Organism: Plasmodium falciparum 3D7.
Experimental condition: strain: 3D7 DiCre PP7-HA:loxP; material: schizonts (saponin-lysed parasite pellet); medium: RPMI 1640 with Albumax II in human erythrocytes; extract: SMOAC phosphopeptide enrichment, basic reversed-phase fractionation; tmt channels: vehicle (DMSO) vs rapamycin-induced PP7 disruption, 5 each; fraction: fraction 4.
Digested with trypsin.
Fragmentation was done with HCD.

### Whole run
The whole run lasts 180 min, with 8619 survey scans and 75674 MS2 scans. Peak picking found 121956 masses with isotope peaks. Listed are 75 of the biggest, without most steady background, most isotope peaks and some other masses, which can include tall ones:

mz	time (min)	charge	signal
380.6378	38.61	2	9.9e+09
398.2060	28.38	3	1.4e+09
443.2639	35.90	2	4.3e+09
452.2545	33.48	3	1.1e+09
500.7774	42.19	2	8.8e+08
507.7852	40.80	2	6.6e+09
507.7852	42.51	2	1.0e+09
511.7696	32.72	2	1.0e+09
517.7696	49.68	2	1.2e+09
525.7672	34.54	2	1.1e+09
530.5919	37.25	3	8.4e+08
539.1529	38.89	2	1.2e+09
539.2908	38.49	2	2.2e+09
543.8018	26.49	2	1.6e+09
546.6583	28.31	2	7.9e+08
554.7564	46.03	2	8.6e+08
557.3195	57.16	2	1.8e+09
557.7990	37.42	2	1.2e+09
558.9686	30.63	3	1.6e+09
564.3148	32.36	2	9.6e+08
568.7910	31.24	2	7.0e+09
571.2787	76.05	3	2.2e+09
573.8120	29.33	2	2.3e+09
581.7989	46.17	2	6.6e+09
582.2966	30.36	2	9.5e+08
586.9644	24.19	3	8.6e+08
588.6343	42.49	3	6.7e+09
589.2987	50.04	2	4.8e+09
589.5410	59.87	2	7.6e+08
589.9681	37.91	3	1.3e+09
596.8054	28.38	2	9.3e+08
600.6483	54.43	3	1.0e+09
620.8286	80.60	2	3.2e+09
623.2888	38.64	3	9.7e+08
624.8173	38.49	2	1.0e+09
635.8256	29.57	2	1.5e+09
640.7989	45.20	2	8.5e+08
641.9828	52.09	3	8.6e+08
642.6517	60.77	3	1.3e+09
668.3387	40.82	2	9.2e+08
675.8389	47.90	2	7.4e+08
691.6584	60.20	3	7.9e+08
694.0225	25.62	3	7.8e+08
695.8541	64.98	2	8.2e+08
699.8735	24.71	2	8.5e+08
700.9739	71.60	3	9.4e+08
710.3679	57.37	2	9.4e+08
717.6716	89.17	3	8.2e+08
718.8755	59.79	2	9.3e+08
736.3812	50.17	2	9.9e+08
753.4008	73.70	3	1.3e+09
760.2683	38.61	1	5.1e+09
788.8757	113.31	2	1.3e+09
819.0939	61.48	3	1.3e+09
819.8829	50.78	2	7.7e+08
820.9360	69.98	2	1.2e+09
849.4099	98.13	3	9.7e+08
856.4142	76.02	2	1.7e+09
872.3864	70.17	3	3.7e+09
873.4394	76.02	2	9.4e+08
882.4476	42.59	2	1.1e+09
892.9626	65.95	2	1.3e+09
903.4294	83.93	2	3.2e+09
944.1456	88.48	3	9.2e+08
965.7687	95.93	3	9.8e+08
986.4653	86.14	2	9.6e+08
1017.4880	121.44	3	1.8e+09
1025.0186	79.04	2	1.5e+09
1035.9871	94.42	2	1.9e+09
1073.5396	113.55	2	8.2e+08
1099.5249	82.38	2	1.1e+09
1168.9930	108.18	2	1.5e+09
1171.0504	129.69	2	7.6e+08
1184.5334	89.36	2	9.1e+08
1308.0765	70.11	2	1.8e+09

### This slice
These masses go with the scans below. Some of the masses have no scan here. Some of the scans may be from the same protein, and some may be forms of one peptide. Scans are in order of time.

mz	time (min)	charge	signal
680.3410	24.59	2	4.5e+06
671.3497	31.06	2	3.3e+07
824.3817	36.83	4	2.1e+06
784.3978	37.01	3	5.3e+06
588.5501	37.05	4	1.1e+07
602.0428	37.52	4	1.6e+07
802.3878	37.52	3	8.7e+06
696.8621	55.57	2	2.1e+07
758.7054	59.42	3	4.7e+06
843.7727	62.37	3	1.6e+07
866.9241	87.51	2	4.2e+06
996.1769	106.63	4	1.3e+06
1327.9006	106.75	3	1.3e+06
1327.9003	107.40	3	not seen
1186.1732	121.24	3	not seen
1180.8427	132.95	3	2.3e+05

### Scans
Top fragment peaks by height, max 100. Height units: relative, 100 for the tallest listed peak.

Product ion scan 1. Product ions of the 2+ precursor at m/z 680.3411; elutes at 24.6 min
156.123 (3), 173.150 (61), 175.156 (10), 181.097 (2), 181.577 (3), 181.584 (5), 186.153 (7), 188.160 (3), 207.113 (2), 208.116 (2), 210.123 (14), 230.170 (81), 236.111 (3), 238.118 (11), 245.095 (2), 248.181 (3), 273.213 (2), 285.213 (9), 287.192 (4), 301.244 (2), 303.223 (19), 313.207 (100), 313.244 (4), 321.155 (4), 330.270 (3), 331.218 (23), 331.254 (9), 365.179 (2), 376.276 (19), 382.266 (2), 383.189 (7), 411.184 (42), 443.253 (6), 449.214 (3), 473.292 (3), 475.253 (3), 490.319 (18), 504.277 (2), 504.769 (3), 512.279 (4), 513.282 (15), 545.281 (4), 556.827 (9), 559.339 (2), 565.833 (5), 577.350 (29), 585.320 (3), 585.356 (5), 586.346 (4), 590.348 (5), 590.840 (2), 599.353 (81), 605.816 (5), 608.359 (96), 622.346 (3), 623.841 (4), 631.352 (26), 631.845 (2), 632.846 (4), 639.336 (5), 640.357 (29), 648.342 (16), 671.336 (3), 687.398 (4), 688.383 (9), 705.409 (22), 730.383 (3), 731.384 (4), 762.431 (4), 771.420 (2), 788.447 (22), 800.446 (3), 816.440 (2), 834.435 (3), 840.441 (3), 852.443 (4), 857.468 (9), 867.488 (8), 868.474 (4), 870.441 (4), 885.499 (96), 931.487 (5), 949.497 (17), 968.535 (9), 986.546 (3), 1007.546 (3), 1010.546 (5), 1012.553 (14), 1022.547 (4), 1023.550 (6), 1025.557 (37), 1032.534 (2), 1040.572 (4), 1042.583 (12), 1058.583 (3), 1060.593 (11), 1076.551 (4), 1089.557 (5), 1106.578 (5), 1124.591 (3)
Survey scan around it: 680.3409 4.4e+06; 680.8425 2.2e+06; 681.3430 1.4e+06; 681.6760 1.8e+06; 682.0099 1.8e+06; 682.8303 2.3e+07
Ions assigned: y(1) = 376.276 | y(2) = 490.319 | y(3) = 577.350 | y(4) = 705.409 | y(5) = 852.443 | y(6) = 949.497 | y(6)++ = 475.253 | b(1) = 411.184 | y(2)-NH3 = 473.292 | y(3)-H2O = 559.339 | y(4)-H2O = 687.398 | y(4)-NH3 = 688.383 | y(5)-CH4SO = 788.447 | y(5)-H2O = 834.435 | y(6)-CH4SO = 885.499 | y(6)-H2O = 931.487 | y(6)-CH4SO++ = 443.253 | a(1) = 383.189 | precursor-H3PO4++ = 631.352 | precursor-CH4SO++ = 648.342 | precursor-H2O++ = 671.336 | intact tag = 230.170
Candidate peptides:
- [TMT6plex]-T[Phospho]PM[Oxidation]QSNK[TMT6plex] 0.99
Protein: Protein HIRA (PF3D7_0501800, Q8I482)

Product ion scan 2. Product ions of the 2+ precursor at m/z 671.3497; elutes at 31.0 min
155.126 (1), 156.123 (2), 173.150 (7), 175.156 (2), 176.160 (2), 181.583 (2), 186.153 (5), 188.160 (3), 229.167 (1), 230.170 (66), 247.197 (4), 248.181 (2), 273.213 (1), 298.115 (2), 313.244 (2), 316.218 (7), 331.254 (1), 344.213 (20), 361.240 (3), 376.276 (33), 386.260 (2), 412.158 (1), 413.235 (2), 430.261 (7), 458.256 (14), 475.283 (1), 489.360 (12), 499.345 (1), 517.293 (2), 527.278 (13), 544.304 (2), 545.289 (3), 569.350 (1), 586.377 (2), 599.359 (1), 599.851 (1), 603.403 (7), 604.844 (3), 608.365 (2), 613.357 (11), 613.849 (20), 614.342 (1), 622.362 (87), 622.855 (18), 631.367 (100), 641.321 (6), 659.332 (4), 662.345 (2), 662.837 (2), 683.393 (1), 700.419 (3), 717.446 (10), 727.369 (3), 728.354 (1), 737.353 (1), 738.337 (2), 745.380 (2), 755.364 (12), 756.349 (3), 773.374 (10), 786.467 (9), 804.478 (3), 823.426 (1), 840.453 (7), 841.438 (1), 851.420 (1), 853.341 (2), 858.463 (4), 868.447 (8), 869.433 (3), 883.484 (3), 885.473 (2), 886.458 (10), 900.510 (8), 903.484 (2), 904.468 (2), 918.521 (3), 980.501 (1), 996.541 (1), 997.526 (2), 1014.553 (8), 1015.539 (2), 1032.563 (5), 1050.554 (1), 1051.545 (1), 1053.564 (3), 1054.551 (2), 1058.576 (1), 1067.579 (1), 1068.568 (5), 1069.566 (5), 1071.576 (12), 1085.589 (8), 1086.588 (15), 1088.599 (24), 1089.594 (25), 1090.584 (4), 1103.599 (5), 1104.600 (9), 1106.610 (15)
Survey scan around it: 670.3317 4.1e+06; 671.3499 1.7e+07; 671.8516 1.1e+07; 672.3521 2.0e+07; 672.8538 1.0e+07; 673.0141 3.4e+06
Ions assigned: y(1) = 376.276 | y(2) = 489.360 | y(3) = 603.403 | y(4) = 717.446 | b(1) = 344.213 | b(2) = 458.256 | b(5) = 853.341 | y(3)-NH3 = 586.377 | y(4)-NH3 = 700.419 | y(5)-H3PO4 = 786.467 | y(6)-H3PO4 = 900.510 | b(3)-H3PO4 = 527.278 | b(4)-H3PO4 = 641.321 | b(5)-H3PO4 = 755.364 | b(6)-H3PO4 = 868.447 | a(1) = 316.218 | a(2) = 430.261 | precursor-H3PO4++ = 622.362 | precursor-H2O++ = 662.345 | precursor-NH3++ = 662.837 | intact tag = 230.170
Candidate peptides:
- [TMT6plex]-NNS[Phospho]NNIK[TMT6plex] 0.50
- [TMT6plex]-NNS[Phospho]NNLK[TMT6plex] 0.50
I/L variants: identical fragment masses.
Protein: Protein HIRA (PF3D7_0501800, Q8I482)

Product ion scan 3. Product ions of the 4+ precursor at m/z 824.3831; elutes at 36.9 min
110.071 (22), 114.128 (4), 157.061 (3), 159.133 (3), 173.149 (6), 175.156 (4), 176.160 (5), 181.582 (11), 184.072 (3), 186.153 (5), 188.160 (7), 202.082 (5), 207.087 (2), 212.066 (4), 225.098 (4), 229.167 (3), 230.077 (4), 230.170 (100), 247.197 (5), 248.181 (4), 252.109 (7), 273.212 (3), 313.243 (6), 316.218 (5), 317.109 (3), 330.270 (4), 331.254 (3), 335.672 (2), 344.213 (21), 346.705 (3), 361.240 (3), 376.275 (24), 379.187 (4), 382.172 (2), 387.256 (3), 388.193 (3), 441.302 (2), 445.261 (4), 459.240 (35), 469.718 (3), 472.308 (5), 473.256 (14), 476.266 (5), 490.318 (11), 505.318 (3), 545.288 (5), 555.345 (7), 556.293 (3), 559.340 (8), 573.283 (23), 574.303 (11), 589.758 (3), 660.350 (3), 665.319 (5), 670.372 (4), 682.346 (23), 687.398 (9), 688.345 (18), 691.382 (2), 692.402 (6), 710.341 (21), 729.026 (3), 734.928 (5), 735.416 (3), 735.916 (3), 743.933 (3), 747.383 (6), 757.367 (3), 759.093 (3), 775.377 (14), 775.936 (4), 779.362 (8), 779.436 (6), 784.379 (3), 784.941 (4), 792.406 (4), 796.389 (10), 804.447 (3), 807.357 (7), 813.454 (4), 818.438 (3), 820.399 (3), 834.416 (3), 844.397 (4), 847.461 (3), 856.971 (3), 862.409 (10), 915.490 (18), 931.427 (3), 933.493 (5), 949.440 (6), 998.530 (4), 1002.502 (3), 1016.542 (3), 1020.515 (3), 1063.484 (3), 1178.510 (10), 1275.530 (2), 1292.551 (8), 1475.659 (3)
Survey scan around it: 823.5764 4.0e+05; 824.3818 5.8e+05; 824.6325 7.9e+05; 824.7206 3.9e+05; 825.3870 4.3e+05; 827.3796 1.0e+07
Ions assigned: y(1) = 376.275 | y(2) = 490.318 | b(1) = 344.213 | b(2) = 473.256 | b(3) = 574.303 | b(4) = 688.345 | b(5) = 775.377 | b(6) = 862.409 | b(7) = 949.440 | b(8) = 1063.484 | b(9) = 1178.510 | b(10) = 1292.551 | y(2)-H2O = 472.308 | y(3)-H3PO4 = 559.340 | y(4)-H3PO4 = 687.398 | y(5)-H3PO4 = 818.438 | y(6)-H3PO4 = 915.490 | y(7)-H3PO4 = 1016.542 | b(3)-H2O = 556.293 | b(5)-H2O = 757.367 | b(6)-H2O = 844.397 | b(7)-H2O = 931.427 | b(10)-NH3 = 1275.530 | a(1) = 316.218 | a(2) = 445.261 | a(4) = 660.350 | a(5) = 747.383 | a(6) = 834.416 | internal SND = 317.109 | imm(H) = 110.071 | intact tag = 230.170
Candidate peptides:
- [TMT6plex]-NETNSSSNDNIS[Phospho]HNK[TMT6plex]TPMQS[Phospho]NK[TMT6plex] 0.75
- [TMT6plex]-NETNSSSNDNISHNK[TMT6plex]T[Phospho]PMQS[Phospho]NK[TMT6plex] 0.20
The site of the modification is ambiguous.
Protein: Protein HIRA (PF3D7_0501800, Q8I482)

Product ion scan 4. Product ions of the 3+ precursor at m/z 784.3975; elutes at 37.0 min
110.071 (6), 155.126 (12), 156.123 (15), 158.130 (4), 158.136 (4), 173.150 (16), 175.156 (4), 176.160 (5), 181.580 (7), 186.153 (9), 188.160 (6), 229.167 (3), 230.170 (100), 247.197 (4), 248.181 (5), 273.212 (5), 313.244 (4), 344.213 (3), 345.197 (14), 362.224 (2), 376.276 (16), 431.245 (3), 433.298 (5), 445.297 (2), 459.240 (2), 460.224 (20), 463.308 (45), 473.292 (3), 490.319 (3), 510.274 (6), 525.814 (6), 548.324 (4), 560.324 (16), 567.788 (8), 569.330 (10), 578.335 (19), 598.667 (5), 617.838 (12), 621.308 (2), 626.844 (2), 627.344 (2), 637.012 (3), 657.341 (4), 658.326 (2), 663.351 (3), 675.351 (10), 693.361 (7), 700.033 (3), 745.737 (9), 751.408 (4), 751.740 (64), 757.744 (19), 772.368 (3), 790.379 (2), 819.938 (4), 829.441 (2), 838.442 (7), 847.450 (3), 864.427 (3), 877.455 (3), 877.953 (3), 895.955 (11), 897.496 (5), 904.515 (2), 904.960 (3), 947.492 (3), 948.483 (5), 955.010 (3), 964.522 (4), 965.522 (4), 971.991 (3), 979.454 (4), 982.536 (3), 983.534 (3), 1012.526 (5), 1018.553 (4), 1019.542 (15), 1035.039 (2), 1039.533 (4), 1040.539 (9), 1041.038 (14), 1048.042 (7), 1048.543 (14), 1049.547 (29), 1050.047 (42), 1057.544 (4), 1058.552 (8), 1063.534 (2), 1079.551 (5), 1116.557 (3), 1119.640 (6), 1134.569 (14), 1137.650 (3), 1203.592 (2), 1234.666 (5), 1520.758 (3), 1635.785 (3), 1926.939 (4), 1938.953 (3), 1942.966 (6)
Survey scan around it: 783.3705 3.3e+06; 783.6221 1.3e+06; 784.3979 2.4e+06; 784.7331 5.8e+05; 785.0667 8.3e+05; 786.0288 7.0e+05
Ions assigned: y(1) = 376.276 | y(2) = 463.308 | y(3) = 578.335 | y(4) = 693.361 | y(5)++ = 525.814 | b(1) = 345.197 | b(2) = 460.224 | b(4) = 904.515 | b(5) = 1019.542 | b(5)++ = 510.274 | b(6) = 1134.569 | b(6)++ = 567.788 | y(2)-H2O = 445.297 | y(3)-H2O = 560.324 | y(4)-H2O = 675.351 | y(6)-H3PO4 = 1119.640 | y(7)-H3PO4 = 1234.666 | y(7)-H3PO4++ = 617.838 | y(10)-H3PO4++ = 897.496 | y(11)-H3PO4++ = 955.010 | b(6)-H2O = 1116.557 | b(7)-H3PO4 = 1203.592 | b(9)-H3PO4++ = 838.442 | b(10)-H3PO4++ = 895.955 | b(11)-H2O++ = 979.454 | precursor-H3PO4+++ = 751.740 | intact tag = 230.170
Candidate peptides:
- [TMT6plex]-DDSK[TMT6plex]DDS[Phospho]K[TMT6plex]DDSK[TMT6plex] 0.99
Protein: Protein HIRA (PF3D7_0501800, Q8I482)

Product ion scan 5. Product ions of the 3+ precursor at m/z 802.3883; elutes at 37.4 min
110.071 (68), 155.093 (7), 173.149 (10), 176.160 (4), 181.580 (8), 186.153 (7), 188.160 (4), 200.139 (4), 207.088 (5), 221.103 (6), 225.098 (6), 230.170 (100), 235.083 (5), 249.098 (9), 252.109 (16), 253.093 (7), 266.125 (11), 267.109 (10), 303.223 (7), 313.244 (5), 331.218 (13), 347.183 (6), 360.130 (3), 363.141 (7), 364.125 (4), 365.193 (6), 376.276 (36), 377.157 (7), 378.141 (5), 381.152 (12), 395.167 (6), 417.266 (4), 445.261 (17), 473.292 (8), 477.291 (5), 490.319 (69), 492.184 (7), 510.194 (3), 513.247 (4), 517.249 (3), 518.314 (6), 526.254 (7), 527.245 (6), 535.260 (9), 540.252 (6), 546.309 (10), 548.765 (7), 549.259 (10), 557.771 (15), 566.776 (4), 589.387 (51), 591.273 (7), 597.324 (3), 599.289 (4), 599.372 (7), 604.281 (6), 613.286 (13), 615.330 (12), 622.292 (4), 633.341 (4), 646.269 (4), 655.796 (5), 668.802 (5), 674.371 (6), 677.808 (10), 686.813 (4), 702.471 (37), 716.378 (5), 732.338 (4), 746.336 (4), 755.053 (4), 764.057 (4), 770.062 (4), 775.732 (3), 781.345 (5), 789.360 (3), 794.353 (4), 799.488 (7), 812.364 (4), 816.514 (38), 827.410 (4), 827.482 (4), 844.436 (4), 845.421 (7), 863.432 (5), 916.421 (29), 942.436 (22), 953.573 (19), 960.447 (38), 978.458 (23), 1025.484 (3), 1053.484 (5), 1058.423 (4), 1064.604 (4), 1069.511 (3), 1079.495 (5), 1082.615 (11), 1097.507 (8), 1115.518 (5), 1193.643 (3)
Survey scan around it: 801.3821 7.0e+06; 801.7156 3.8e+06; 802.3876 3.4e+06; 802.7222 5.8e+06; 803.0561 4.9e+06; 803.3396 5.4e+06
Ions assigned: y(1) = 376.276 | y(2) = 490.319 | y(3) = 589.387 | y(4) = 702.471 | y(5) = 816.514 | y(6) = 953.573 | y(6)++ = 477.291 | y(7) = 1082.615 | y(9)++ = 674.371 | b(1) = 331.218 | b(2) = 445.261 | b(3) = 546.309 | b(4) = 633.341 | b(7) = 1058.423 | y(2)-NH3 = 473.292 | y(5)-NH3 = 799.488 | y(7)-H2O = 1064.604 | y(8)-NH3 = 1193.643 | y(8)-NH3++ = 597.324 | b(4)-H2O = 615.330 | b(5)-H3PO4 = 716.378 | b(6)-H3PO4 = 845.421 | b(7)-H3PO4 = 960.447 | b(8)-H3PO4 = 1097.507 | b(8)-H3PO4++ = 549.259 | b(9)-H3PO4++ = 613.286 | b(10)-H3PO4++ = 677.808 | b(11)-H3PO4++ = 746.336 | a(1) = 303.223 | a(2) = 417.266 | a(3) = 518.314 | internal DH-CO = 225.098 | internal EH-H2O = 249.098 | internal HN = 252.109 | internal DH = 253.093 | internal HQ = 266.125 | internal EH = 267.109 | internal HNL = 365.193 | internal HQE-H2O = 377.157 | internal DHQ = 381.152 | internal HQE = 395.167 | internal EDHQ = 510.194 | imm(H) = 110.071 | intact tag = 230.170
Candidate peptides:
- [TMT6plex]-TNTST[Phospho]EDHQEHNLVNK[TMT6plex] 0.85
- [TMT6plex]-TNTS[Phospho]TEDHQEHNLVNK[TMT6plex] 0.10
The site of the modification is ambiguous.
Protein: Protein HIRA (PF3D7_0501800, Q8I482)

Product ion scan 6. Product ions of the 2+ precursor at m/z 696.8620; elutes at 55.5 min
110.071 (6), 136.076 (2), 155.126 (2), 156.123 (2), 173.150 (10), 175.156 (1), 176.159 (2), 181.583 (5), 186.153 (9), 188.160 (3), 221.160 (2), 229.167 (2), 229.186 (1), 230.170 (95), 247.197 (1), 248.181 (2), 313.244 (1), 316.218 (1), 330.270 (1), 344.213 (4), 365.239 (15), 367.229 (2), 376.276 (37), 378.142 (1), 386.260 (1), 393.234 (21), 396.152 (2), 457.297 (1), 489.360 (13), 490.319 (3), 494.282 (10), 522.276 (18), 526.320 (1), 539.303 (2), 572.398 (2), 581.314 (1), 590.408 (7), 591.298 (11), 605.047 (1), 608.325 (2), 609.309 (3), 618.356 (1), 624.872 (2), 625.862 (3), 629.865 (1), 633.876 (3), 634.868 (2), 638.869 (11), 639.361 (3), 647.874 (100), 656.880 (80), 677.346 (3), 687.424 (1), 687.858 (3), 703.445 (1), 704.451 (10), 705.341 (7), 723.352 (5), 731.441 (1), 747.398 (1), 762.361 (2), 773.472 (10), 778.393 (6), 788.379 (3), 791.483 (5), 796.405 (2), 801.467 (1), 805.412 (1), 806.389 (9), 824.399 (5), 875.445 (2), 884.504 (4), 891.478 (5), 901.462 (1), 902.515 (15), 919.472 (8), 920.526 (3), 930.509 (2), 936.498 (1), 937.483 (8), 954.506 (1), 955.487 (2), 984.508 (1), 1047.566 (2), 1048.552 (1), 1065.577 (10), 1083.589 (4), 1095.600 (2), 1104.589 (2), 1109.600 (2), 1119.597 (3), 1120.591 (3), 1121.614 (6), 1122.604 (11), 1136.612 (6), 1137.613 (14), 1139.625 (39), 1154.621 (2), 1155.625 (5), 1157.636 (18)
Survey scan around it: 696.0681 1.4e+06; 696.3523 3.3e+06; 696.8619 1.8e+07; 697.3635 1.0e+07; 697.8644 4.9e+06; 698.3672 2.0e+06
Ions assigned: y(1) = 376.276 | y(2) = 489.360 | y(3) = 590.408 | y(4) = 704.451 | b(1) = 393.234 | b(2) = 522.276 | y(3)-H2O = 572.398 | y(4)-NH3 = 687.424 | y(4)-NH3++ = 344.213 | y(5)-H3PO4 = 773.472 | y(6)-H3PO4 = 902.515 | b(3)-H3PO4 = 591.298 | b(4)-H3PO4 = 705.341 | b(5)-H3PO4 = 806.389 | b(6)-H3PO4 = 919.472 | a(1) = 365.239 | a(2) = 494.282 | precursor-H3PO4++ = 647.874 | precursor-H2O++ = 687.858 | imm(Y) = 136.076 | intact tag = 230.170
Candidate peptides:
- [TMT6plex]-YES[Phospho]NTLK[TMT6plex] 0.98
Protein: Protein HIRA (PF3D7_0501800, Q8I482)

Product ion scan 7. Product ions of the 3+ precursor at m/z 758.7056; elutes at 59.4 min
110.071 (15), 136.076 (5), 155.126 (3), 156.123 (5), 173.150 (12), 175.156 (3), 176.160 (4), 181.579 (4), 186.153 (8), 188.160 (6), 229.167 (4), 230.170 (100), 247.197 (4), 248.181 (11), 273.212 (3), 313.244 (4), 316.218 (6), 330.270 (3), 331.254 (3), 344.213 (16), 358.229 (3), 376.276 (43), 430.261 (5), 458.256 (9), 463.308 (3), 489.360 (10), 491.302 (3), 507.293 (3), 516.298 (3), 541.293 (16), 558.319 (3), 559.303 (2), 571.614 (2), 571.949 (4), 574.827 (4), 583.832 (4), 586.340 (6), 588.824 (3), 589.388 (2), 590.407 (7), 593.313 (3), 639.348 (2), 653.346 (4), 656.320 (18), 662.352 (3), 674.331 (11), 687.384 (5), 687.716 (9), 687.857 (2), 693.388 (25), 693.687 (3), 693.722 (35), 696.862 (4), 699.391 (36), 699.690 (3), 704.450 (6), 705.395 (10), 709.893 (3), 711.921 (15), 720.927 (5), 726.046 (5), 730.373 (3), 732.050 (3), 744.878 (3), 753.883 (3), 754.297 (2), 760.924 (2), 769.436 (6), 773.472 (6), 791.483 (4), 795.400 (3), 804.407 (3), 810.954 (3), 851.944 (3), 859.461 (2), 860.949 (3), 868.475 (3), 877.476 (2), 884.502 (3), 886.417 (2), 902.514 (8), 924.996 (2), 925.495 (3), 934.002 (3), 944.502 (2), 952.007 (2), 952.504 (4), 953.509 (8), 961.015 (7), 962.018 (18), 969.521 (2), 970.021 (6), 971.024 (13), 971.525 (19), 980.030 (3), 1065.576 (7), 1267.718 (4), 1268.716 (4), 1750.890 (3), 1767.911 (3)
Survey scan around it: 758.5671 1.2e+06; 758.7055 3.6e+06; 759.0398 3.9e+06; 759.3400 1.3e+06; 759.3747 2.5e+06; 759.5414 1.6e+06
Relative to scan 6, the neutral mass is about 881.39 Da heavier. Shared peaks include that scan's y(1), y(2), y(3) and y(4).
Ions assigned: y(1) = 376.276 | y(2) = 489.360 | y(3) = 590.407 | y(4) = 704.450 | b(1) = 344.213 | b(2) = 458.256 | b(4) = 754.297 | y(5)-H3PO4 = 773.472 | y(6)-H3PO4 = 902.514 | y(7)-H3PO4 = 1065.576 | y(8)-H3PO4++ = 711.921 | y(9)-H3PO4++ = 769.436 | b(3)-H3PO4 = 541.293 | b(4)-H3PO4 = 656.320 | b(5)-H3PO4++ = 507.293 | b(6)-H3PO4++ = 588.824 | b(7)-H3PO4++ = 653.346 | a(1) = 316.218 | a(2) = 430.261 | precursor-H3PO4+++ = 726.046 | imm(Y) = 136.076 | intact tag = 230.170
Candidate peptides:
- [TMT6plex]-NNT[Phospho]DK[TMT6plex]YES[Phospho]NTLK[TMT6plex] 0.98
Protein: Protein HIRA (PF3D7_0501800, Q8I482)

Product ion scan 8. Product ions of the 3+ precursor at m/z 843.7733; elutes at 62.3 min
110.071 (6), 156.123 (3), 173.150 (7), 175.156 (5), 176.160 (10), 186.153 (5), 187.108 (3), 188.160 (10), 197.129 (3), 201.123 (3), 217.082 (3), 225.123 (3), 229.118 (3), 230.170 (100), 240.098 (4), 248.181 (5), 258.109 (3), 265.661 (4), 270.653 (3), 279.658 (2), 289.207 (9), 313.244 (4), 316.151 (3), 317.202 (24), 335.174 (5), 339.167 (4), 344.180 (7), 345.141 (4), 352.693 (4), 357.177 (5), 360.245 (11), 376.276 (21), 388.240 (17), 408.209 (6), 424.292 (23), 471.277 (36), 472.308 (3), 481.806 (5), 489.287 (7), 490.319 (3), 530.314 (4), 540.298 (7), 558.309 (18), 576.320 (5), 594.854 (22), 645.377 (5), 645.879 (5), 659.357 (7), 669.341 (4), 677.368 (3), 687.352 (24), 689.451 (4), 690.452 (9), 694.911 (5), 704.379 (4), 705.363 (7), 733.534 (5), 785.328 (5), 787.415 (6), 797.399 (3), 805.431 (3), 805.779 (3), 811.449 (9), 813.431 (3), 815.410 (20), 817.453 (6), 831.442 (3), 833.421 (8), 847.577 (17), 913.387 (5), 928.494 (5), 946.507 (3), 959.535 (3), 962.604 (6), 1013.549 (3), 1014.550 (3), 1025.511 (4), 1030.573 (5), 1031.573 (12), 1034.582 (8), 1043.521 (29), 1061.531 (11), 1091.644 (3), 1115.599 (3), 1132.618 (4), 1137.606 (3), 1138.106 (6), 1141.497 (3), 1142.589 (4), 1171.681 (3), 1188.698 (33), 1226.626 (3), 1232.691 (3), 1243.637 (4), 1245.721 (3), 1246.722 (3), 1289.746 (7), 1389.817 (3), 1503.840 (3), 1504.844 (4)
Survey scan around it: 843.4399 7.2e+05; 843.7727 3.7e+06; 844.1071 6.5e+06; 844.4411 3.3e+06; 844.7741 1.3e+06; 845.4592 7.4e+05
Ions assigned: y(1) = 376.276 | y(2) = 733.534 | y(3) = 847.577 | y(3)++ = 424.292 | y(4) = 962.604 | y(4)++ = 481.806 | y(5) = 1091.644 | y(6) = 1188.698 | y(6)++ = 594.854 | y(7) = 1289.746 | y(7)++ = 645.377 | y(8)++ = 694.911 | y(9) = 1503.840 | b(1) = 317.202 | b(2) = 388.240 | b(3) = 489.287 | b(5) = 785.328 | b(6) = 913.387 | b(8) = 1141.497 | y(6)-NH3 = 1171.681 | b(3)-H2O = 471.277 | b(4)-H3PO4 = 558.309 | b(5)-H3PO4 = 687.352 | b(6)-H3PO4 = 815.410 | b(7)-H3PO4 = 928.494 | b(8)-H3PO4 = 1043.521 | b(9)-H3PO4 = 1142.589 | b(10)-H3PO4 = 1243.637 | a(1) = 289.207 | a(2) = 360.245 | internal VT = 201.123 | internal LD = 229.118 | internal EQ-H2O = 240.098 | internal EQ = 258.109 | internal DVT = 316.151 | internal QLD = 357.177 | internal NK[TMT6plex] = 472.308 | internal PEDNK[TMT6plex] = 813.431 | intact tag = 230.170 | y(7)++ isotope = 645.879 | y(9) isotope = 1504.844
Candidate peptides:
- [TMT6plex]-SATS[Phospho]EQLDVTPEDNK[TMT6plex]K[TMT6plex] 0.90
- [TMT6plex]-SAT[Phospho]SEQLDVTPEDNK[TMT6plex]K[TMT6plex] 0.10
The site of the modification is ambiguous.
Protein: SPRY domain-containing protein, putative (PF3D7_1014300, Q8IJQ2)

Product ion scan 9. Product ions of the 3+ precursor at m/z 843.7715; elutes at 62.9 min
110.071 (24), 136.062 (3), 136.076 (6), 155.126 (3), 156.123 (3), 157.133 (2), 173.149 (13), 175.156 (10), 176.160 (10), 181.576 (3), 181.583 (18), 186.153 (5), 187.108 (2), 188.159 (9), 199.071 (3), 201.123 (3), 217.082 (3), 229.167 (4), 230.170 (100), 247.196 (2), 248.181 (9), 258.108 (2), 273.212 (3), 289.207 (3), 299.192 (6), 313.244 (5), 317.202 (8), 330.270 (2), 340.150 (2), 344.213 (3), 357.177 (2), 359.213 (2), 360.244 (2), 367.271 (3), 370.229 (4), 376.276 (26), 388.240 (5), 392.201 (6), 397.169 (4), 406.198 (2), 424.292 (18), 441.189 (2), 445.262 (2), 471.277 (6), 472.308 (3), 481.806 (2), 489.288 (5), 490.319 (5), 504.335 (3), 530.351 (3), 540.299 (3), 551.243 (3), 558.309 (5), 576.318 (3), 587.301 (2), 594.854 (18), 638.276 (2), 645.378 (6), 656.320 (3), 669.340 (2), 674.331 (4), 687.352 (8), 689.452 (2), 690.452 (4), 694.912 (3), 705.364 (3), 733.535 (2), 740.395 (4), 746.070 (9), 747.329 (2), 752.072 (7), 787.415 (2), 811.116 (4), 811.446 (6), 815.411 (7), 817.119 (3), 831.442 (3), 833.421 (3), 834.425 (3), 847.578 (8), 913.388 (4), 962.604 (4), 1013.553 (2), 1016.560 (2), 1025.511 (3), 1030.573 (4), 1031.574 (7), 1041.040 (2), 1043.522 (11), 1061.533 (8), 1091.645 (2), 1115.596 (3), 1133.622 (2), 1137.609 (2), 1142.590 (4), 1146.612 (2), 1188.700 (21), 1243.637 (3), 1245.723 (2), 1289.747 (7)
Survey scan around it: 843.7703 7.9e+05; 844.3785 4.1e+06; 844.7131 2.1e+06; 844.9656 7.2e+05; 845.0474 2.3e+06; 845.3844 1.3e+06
The same precursor as scan 8. Recurring here: that scan's y(4), y(4)++, y(5), y(6), y(6)++, y(7), y(7)++ and y(8)++.
Ions assigned: y(1) = 376.276 | y(2) = 733.535 | y(2)++ = 367.271 | y(3) = 847.578 | y(3)++ = 424.292 | y(4) = 962.604 | y(4)++ = 481.806 | y(5) = 1091.645 | y(6) = 1188.700 | y(6)++ = 594.854 | y(7) = 1289.747 | y(7)++ = 645.378 | y(8)++ = 694.912 | b(1) = 317.202 | b(2) = 388.240 | b(3) = 489.288 | b(6) = 913.388 | b(2)-H2O = 370.229 | b(3)-H2O = 471.277 | b(4)-H3PO4 = 558.309 | b(4)-H2O = 638.276 | b(5)-H3PO4 = 687.352 | b(6)-H3PO4 = 815.411 | b(8)-H3PO4 = 1043.522 | b(9)-H3PO4 = 1142.590 | b(10)-H3PO4 = 1243.637 | a(1) = 289.207 | a(2) = 360.244 | precursor-H3PO4+++ = 811.116 | internal QLD = 357.177 | intact tag = 230.170 | precursor-H3PO4+++ isotope = 811.446
Candidate peptides:
- [TMT6plex]-SATS[Phospho]EQLDVTPEDNK[TMT6plex]K[TMT6plex] 0.90
- [TMT6plex]-SAT[Phospho]SEQLDVTPEDNK[TMT6plex]K[TMT6plex] 0.05
The site of the modification is ambiguous.
Protein: SPRY domain-containing protein, putative (PF3D7_1014300, Q8IJQ2)

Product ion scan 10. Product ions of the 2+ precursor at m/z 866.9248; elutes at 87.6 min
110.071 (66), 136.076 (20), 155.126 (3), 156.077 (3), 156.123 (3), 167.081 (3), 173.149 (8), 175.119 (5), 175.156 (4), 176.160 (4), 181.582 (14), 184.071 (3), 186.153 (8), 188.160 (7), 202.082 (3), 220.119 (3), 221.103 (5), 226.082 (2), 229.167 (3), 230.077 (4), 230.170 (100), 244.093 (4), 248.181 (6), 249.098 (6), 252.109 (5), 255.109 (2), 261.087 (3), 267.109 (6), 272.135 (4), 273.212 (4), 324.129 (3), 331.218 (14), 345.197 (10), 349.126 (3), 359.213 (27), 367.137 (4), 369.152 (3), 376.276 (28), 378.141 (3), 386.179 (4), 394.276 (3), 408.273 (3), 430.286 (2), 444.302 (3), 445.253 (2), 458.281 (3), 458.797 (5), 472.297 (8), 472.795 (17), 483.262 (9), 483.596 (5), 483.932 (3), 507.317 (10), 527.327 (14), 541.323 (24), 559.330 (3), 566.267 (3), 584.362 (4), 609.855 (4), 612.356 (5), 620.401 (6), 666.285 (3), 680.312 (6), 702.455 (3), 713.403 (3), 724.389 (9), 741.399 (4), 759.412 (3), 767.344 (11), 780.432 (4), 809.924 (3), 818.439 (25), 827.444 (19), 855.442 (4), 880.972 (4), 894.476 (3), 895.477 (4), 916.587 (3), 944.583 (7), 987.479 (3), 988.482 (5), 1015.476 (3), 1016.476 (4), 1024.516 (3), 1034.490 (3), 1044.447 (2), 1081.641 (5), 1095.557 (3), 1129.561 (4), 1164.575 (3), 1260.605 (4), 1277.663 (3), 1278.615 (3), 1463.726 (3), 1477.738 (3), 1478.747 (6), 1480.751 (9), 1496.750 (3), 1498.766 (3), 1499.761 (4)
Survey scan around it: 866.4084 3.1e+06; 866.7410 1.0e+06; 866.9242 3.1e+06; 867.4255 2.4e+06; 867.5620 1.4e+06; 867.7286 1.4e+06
Ions assigned: y(1) = 376.276 | y(2) = 507.317 | y(3) = 620.401 | y(4) = 780.432 | y(5) = 894.476 | b(1) = 359.213 | b(2) = 472.297 | b(3)-H3PO4 = 541.323 | b(4)-H3PO4 = 612.356 | b(5)-H3PO4 = 741.399 | b(6)-H3PO4 = 855.442 | b(7)-H3PO4 = 1015.476 | a(1) = 331.218 | a(2) = 444.302 | intact tag = 230.170
Candidate peptides:
- [TMT6plex]-ELS[Phospho]AENC[Carbamidomethyl]LMK[TMT6plex] 0.99
Protein: Protein HIRA (PF3D7_0501800, Q8I482)

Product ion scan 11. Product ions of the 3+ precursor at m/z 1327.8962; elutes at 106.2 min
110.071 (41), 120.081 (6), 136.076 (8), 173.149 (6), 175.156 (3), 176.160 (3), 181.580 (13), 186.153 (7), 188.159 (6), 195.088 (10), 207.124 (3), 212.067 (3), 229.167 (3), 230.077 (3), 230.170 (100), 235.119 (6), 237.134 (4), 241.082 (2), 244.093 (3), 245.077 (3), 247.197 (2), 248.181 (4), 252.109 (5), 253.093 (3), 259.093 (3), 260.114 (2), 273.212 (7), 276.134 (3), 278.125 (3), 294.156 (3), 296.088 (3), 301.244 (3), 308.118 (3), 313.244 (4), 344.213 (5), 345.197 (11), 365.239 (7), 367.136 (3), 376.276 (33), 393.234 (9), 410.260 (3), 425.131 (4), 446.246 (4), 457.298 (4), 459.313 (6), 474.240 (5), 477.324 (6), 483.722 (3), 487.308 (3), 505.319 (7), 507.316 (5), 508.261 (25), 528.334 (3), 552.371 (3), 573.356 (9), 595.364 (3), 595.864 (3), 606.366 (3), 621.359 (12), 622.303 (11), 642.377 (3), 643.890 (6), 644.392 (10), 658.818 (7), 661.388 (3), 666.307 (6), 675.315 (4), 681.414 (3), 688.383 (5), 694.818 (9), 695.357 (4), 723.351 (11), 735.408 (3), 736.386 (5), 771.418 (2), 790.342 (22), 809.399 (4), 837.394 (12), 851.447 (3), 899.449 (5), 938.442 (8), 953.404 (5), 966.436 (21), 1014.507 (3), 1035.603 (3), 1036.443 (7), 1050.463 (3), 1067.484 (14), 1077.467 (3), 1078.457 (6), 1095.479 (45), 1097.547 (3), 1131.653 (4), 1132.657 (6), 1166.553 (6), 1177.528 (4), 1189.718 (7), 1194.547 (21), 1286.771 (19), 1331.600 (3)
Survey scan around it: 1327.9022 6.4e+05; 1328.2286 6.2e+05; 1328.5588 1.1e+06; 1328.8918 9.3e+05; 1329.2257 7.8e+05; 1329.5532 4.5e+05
Ions assigned: y(1) = 376.276 | y(2) = 477.324 | y(3) = 606.366 | y(4) = 735.408 | y(6) = 1189.718 | y(6)++ = 595.364 | y(7) = 1286.771 | y(7)++ = 643.890 | b(1) = 345.197 | b(2) = 474.240 | b(4) = 675.315 | b(5) = 790.342 | b(6) = 953.404 | y(2)-H2O = 459.313 | b(7)-H3PO4 = 1036.443 | a(2) = 446.246 | internal DHN = 367.136 | internal PPK[TMT6plex] = 552.371 | internal PPK[TMT6plex]E = 681.414 | imm(H) = 110.071 | imm(F) = 120.081 | imm(Y) = 136.076 | intact tag = 230.170 | y(6)++ isotope = 595.864
Candidate peptides:
- [TMT6plex]-DESNDYT[Phospho]S[Phospho]S[Phospho]EDEFDDHNLIPPK[TMT6plex]EETK[TMT6plex] 0.80
Protein: Protein HIRA (PF3D7_0501800, Q8I482), if the peptide is right

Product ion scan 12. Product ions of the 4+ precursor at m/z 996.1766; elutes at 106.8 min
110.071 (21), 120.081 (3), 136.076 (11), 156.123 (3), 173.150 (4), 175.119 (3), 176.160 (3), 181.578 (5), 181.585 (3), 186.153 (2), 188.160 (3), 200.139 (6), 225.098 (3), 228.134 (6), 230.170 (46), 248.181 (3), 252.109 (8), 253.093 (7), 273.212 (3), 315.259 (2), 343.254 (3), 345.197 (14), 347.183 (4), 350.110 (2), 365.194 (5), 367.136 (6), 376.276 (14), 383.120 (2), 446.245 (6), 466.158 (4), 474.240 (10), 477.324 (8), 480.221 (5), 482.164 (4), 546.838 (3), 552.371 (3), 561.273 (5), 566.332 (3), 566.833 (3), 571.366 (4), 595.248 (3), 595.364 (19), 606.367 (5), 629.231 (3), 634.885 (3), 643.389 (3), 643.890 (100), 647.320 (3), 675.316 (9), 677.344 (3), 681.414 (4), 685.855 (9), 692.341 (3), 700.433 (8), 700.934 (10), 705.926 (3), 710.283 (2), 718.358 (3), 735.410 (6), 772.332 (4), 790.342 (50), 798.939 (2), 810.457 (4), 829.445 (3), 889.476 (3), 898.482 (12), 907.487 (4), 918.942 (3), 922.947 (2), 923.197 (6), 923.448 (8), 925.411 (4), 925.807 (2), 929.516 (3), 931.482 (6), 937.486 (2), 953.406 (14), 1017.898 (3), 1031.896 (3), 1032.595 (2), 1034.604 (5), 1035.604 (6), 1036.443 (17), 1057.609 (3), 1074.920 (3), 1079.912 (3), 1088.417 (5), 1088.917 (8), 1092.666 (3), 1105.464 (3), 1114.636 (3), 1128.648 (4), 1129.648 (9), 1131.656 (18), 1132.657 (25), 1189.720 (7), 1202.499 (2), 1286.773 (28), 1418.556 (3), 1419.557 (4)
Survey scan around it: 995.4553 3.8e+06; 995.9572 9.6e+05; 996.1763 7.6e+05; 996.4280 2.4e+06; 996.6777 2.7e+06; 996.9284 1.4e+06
Ions assigned: y(1) = 376.276 | y(2) = 477.324 | y(3) = 606.367 | y(4) = 735.410 | y(5) = 1092.666 | y(5)++ = 546.838 | y(6) = 1189.720 | y(6)++ = 595.364 | y(7) = 1286.773 | y(7)++ = 643.890 | y(8)++ = 700.433 | b(1) = 345.197 | b(2) = 474.240 | b(3) = 561.273 | b(4) = 675.316 | b(5) = 790.342 | b(6) = 953.406 | y(7)-H2O++ = 634.885 | b(5)-H2O = 772.332 | b(7)-H3PO4 = 1036.443 | a(2) = 446.245 | a(4) = 647.320 | a(6) = 925.411 | internal NL-CO = 200.139 | internal DH-CO = 225.098 | internal NL = 228.134 | internal HN = 252.109 | internal DH = 253.093 | internal HNL = 365.194 | internal DHN = 367.136 | internal DHNL = 480.221 | internal DDHN = 482.164 | internal PPK[TMT6plex] = 552.371 | internal PPK[TMT6plex]E = 681.414 | internal PPK[TMT6plex]EE = 810.457 | imm(H) = 110.071 | imm(F) = 120.081 | imm(Y) = 136.076 | intact tag = 230.170 | y(8)++ isotope = 700.934
Candidate peptides:
- [TMT6plex]-DESNDYT[Phospho]S[Phospho]S[Phospho]EDEFDDHNLIPPK[TMT6plex]EETK[TMT6plex] 0.90
Protein: Protein HIRA (PF3D7_0501800, Q8I482)

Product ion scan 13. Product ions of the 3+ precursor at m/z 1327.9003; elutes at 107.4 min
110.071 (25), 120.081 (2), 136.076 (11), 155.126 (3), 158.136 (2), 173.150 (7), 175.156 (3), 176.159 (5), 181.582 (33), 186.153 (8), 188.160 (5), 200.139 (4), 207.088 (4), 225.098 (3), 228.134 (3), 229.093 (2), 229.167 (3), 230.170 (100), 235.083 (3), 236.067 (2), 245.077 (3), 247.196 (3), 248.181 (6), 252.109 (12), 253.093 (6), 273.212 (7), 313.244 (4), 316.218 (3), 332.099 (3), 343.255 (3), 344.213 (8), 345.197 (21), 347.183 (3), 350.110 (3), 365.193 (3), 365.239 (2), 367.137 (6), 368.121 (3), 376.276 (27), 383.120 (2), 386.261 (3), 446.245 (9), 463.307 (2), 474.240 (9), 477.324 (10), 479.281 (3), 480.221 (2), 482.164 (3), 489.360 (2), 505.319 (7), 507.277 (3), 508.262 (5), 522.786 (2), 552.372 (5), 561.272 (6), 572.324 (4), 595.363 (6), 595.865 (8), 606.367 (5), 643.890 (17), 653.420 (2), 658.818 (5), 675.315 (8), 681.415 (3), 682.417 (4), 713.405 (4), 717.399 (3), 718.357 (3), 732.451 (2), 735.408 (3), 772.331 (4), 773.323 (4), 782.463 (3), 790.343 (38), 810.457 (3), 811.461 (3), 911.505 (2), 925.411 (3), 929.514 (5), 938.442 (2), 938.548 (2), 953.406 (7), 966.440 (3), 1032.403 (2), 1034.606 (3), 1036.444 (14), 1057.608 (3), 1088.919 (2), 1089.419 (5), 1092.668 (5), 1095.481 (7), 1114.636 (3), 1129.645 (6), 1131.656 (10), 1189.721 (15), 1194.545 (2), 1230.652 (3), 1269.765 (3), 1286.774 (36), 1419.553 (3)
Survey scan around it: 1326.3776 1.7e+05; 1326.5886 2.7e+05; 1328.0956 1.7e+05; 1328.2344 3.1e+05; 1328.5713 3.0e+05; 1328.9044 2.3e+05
The same neutral mass as scan 12, at another charge. The peaks in common include scan 12's y(2), y(3), y(4), y(5), y(6), y(6)++, y(7) and y(7)++.
Ions assigned: y(1) = 376.276 | y(2) = 477.324 | y(3) = 606.367 | y(4) = 735.408 | y(5) = 1092.668 | y(6) = 1189.721 | y(6)++ = 595.363 | y(7) = 1286.774 | y(7)++ = 643.890 | b(1) = 345.197 | b(2) = 474.240 | b(3) = 561.272 | b(4) = 675.315 | b(5) = 790.343 | b(6) = 953.406 | y(4)-H2O = 717.399 | b(5)-H2O = 772.331 | b(5)-NH3 = 773.323 | b(7)-H3PO4 = 1036.444 | a(2) = 446.245 | a(6) = 925.411 | internal NL-CO = 200.139 | internal DH-CO = 225.098 | internal NL = 228.134 | internal ED = 245.077 | internal HN = 252.109 | internal DH = 253.093 | internal HNL = 365.193 | internal DHN = 367.137 | internal DDH = 368.121 | internal DHNL = 480.221 | internal DDHN = 482.164 | internal PPK[TMT6plex] = 552.372 | internal PPK[TMT6plex]E = 681.415 | internal PK[TMT6plex]EE = 713.405 | internal PPK[TMT6plex]EE = 810.457 | internal PPK[TMT6plex]EET = 911.505 | imm(H) = 110.071 | imm(F) = 120.081 | imm(Y) = 136.076 | intact tag = 230.170 | y(6)++ isotope = 595.865 | internal PPK[TMT6plex]EE isotope = 811.461
Candidate peptides:
- [TMT6plex]-DESNDYT[Phospho]S[Phospho]S[Phospho]EDEFDDHNLIPPK[TMT6plex]EETK[TMT6plex] 0.90
Protein: Protein HIRA (PF3D7_0501800, Q8I482)

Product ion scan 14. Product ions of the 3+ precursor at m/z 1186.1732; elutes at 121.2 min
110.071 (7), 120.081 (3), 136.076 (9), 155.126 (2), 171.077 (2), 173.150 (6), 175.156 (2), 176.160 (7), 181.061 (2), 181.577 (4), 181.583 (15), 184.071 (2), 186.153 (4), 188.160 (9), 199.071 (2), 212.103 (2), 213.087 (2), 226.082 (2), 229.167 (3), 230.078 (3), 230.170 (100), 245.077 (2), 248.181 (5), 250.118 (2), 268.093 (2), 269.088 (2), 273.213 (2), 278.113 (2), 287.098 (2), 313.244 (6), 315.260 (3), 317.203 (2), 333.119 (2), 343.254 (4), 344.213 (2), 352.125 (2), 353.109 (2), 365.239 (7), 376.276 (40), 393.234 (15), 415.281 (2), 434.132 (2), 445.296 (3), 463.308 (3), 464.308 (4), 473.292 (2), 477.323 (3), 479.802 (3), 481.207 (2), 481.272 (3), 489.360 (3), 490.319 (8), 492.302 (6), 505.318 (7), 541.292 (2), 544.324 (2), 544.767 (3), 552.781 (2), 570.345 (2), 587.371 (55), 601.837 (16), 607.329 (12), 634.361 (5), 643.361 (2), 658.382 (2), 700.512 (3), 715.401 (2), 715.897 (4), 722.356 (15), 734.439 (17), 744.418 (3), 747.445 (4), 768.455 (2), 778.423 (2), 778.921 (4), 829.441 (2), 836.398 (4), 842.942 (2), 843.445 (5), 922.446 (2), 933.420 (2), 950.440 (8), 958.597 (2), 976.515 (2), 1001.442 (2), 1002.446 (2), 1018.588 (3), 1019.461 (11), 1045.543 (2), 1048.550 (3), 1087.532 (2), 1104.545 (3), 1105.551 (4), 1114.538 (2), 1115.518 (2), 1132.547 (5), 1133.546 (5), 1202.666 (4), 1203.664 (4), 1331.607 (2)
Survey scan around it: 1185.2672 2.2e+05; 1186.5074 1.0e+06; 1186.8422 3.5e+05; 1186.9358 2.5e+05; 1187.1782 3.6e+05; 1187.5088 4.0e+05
Ions assigned: y(1) = 376.276 | y(2) = 490.319 | y(3) = 587.371 | y(4) = 734.439 | y(7) = 1018.588 | b(1) = 393.234 | b(2) = 492.302 | b(3) = 607.329 | b(4) = 722.356 | b(5) = 836.398 | b(6) = 950.440 | y(2)-NH3 = 473.292 | y(3)-NH3 = 570.345 | b(6)-NH3 = 933.420 | b(7)-H3PO4 = 1019.461 | b(8)-H3PO4 = 1132.547 | a(1) = 365.239 | a(2) = 464.308 | a(6) = 922.446 | internal DGN = 287.098 | internal NGM[Oxidation]D = 434.132 | imm(F) = 120.081 | imm(Y) = 136.076 | intact tag = 230.170 | b(8)-H3PO4 isotope = 1133.546
Candidate peptides:
- [TMT6plex]-YVDDNNS[Phospho]IES[Phospho]STNYNNGM[Oxidation]DGNIFPNK[TMT6plex] 0.35
- [TMT6plex]-YVDDNNS[Phospho]IESS[Phospho]TNYNNGM[Oxidation]DGNIFPNK[TMT6plex] 0.25
- [TMT6plex]-YVDDNNS[Phospho]IESST[Phospho]NYNNGM[Oxidation]DGNIFPNK[TMT6plex] 0.15
- [TMT6plex]-YVDDNNS[Phospho]IESSTNY[Phospho]NNGM[Oxidation]DGNIFPNK[TMT6plex] 0.10
The site of the modification is ambiguous.
Protein: SPRY domain-containing protein, putative (PF3D7_1014300, Q8IJQ2)

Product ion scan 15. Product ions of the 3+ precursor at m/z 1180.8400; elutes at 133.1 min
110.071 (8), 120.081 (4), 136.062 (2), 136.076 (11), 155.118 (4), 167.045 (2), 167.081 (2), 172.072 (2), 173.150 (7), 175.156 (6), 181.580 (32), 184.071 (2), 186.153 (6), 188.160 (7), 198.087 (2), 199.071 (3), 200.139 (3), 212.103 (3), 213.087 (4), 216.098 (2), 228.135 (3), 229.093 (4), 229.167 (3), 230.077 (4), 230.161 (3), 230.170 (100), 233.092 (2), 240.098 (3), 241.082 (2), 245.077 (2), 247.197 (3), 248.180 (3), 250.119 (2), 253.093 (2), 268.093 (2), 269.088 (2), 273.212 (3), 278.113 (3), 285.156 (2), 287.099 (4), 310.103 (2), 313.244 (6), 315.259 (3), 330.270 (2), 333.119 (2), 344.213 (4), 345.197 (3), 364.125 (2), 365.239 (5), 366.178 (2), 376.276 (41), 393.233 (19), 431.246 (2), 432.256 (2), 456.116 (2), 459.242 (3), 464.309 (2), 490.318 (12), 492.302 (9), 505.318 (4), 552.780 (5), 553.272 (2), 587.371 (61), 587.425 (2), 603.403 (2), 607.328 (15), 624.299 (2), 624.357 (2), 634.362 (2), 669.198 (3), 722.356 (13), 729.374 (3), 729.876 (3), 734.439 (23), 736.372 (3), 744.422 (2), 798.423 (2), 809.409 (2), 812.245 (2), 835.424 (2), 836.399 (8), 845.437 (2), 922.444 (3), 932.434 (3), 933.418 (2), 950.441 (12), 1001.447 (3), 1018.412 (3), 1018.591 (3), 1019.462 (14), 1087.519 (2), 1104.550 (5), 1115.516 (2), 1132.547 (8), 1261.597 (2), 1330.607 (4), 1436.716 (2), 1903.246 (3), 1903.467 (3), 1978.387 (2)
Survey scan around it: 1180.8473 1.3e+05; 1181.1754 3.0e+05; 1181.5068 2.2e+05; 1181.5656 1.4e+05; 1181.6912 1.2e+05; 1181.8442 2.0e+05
Ions assigned: y(1) = 376.276 | y(2) = 490.318 | y(3) = 587.371 | y(4) = 734.439 | y(7) = 1018.591 | b(1) = 393.233 | b(2) = 492.302 | b(3) = 607.328 | b(4) = 722.356 | b(5) = 836.399 | b(6) = 950.441 | b(6)-H2O = 932.434 | b(6)-NH3 = 933.418 | b(7)-H3PO4 = 1019.462 | b(8)-H3PO4 = 1132.547 | b(9)-H3PO4 = 1261.597 | a(1) = 365.239 | a(2) = 464.309 | a(6) = 922.444 | internal NG = 172.072 | internal TN-H2O = 198.087 | internal NI-CO = 200.139 | internal PN = 212.103 | internal TN = 216.098 | internal NI = 228.135 | internal NN = 229.093 | internal DN = 230.077 | internal NY-CO = 250.119 | internal NY = 278.113 | internal GNI = 285.156 | internal DGN = 287.099 | imm(F) = 120.081 | imm(Y) = 136.076 | intact tag = 230.170
Candidate peptides:
- [TMT6plex]-YVDDNNS[Phospho]IES[Phospho]STNYNNGMDGNIFPNK[TMT6plex] 0.35
- [TMT6plex]-YVDDNNS[Phospho]IESS[Phospho]TNYNNGMDGNIFPNK[TMT6plex] 0.30
- [TMT6plex]-YVDDNNS[Phospho]IESST[Phospho]NYNNGMDGNIFPNK[TMT6plex] 0.20
- [TMT6plex]-YVDDNNS[Phospho]IESSTNY[Phospho]NNGMDGNIFPNK[TMT6plex] 0.10
The site of the modification is ambiguous.
Protein: SPRY domain-containing protein, putative (PF3D7_1014300, Q8IJQ2)

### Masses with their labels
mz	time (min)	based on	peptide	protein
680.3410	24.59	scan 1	[TMT6plex]-T[Phospho]PM[Oxidation]QSNK[TMT6plex]	Protein HIRA (Q8I482)
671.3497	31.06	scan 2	[TMT6plex]-NNS[Phospho]NNIK[TMT6plex] (I or L uncertain)	Protein HIRA (Q8I482)
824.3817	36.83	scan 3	[TMT6plex]-NETNSSSNDNIS[Phospho]HNK[TMT6plex]TPMQS[Phospho]NK[TMT6plex] (site uncertain)	Protein HIRA (Q8I482)
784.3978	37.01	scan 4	[TMT6plex]-DDSK[TMT6plex]DDS[Phospho]K[TMT6plex]DDSK[TMT6plex]	Protein HIRA (Q8I482)
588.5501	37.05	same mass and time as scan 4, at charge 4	[TMT6plex]-DDSK[TMT6plex]DDS[Phospho]K[TMT6plex]DDSK[TMT6plex]	Protein HIRA (Q8I482)
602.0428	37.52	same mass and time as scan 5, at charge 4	[TMT6plex]-TNTST[Phospho]EDHQEHNLVNK[TMT6plex] (site uncertain)	Protein HIRA (Q8I482)
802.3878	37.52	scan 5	[TMT6plex]-TNTST[Phospho]EDHQEHNLVNK[TMT6plex] (site uncertain)	Protein HIRA (Q8I482)
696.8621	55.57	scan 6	[TMT6plex]-YES[Phospho]NTLK[TMT6plex]	Protein HIRA (Q8I482)
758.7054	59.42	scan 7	[TMT6plex]-NNT[Phospho]DK[TMT6plex]YES[Phospho]NTLK[TMT6plex]	Protein HIRA (Q8I482)
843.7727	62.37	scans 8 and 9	[TMT6plex]-SATS[Phospho]EQLDVTPEDNK[TMT6plex]K[TMT6plex] (site uncertain)	SPRY domain-containing protein, putative (Q8IJQ2)
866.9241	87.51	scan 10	[TMT6plex]-ELS[Phospho]AENC[Carbamidomethyl]LMK[TMT6plex]	Protein HIRA (Q8I482)
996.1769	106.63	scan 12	[TMT6plex]-DESNDYT[Phospho]S[Phospho]S[Phospho]EDEFDDHNLIPPK[TMT6plex]EETK[TMT6plex]	Protein HIRA (Q8I482)
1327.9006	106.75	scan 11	[TMT6plex]-DESNDYT[Phospho]S[Phospho]S[Phospho]EDEFDDHNLIPPK[TMT6plex]EETK[TMT6plex] (uncertain)	Protein HIRA (Q8I482), if the peptide is right
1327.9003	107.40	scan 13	[TMT6plex]-DESNDYT[Phospho]S[Phospho]S[Phospho]EDEFDDHNLIPPK[TMT6plex]EETK[TMT6plex]	Protein HIRA (Q8I482)
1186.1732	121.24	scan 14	[TMT6plex]-YVDDNNS[Phospho]IES[Phospho]STNYNNGM[Oxidation]DGNIFPNK[TMT6plex] (site uncertain)	SPRY domain-containing protein, putative (Q8IJQ2)
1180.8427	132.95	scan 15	[TMT6plex]-YVDDNNS[Phospho]IES[Phospho]STNYNNGMDGNIFPNK[TMT6plex] (site uncertain)	SPRY domain-containing protein, putative (Q8IJQ2)

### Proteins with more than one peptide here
- Scans 1, 2, 3, 4, 5, 6, 7, 10, 12 and 13: 9 peptides of Protein HIRA (PF3D7_0501800, Q8I482). These scans cover residues 141-156, 158-179, 402-413, 484-490, 737-746, 785-796 and 1029-1054 of its 1076 residues. Scan 11 may belong here too.
- Scans 8, 9, 14 and 15: 2 peptides of SPRY domain-containing protein, putative (PF3D7_1014300, Q8IJQ2). These scans cover residues 1388-1413 and 1500-1515 of its 2379 residues.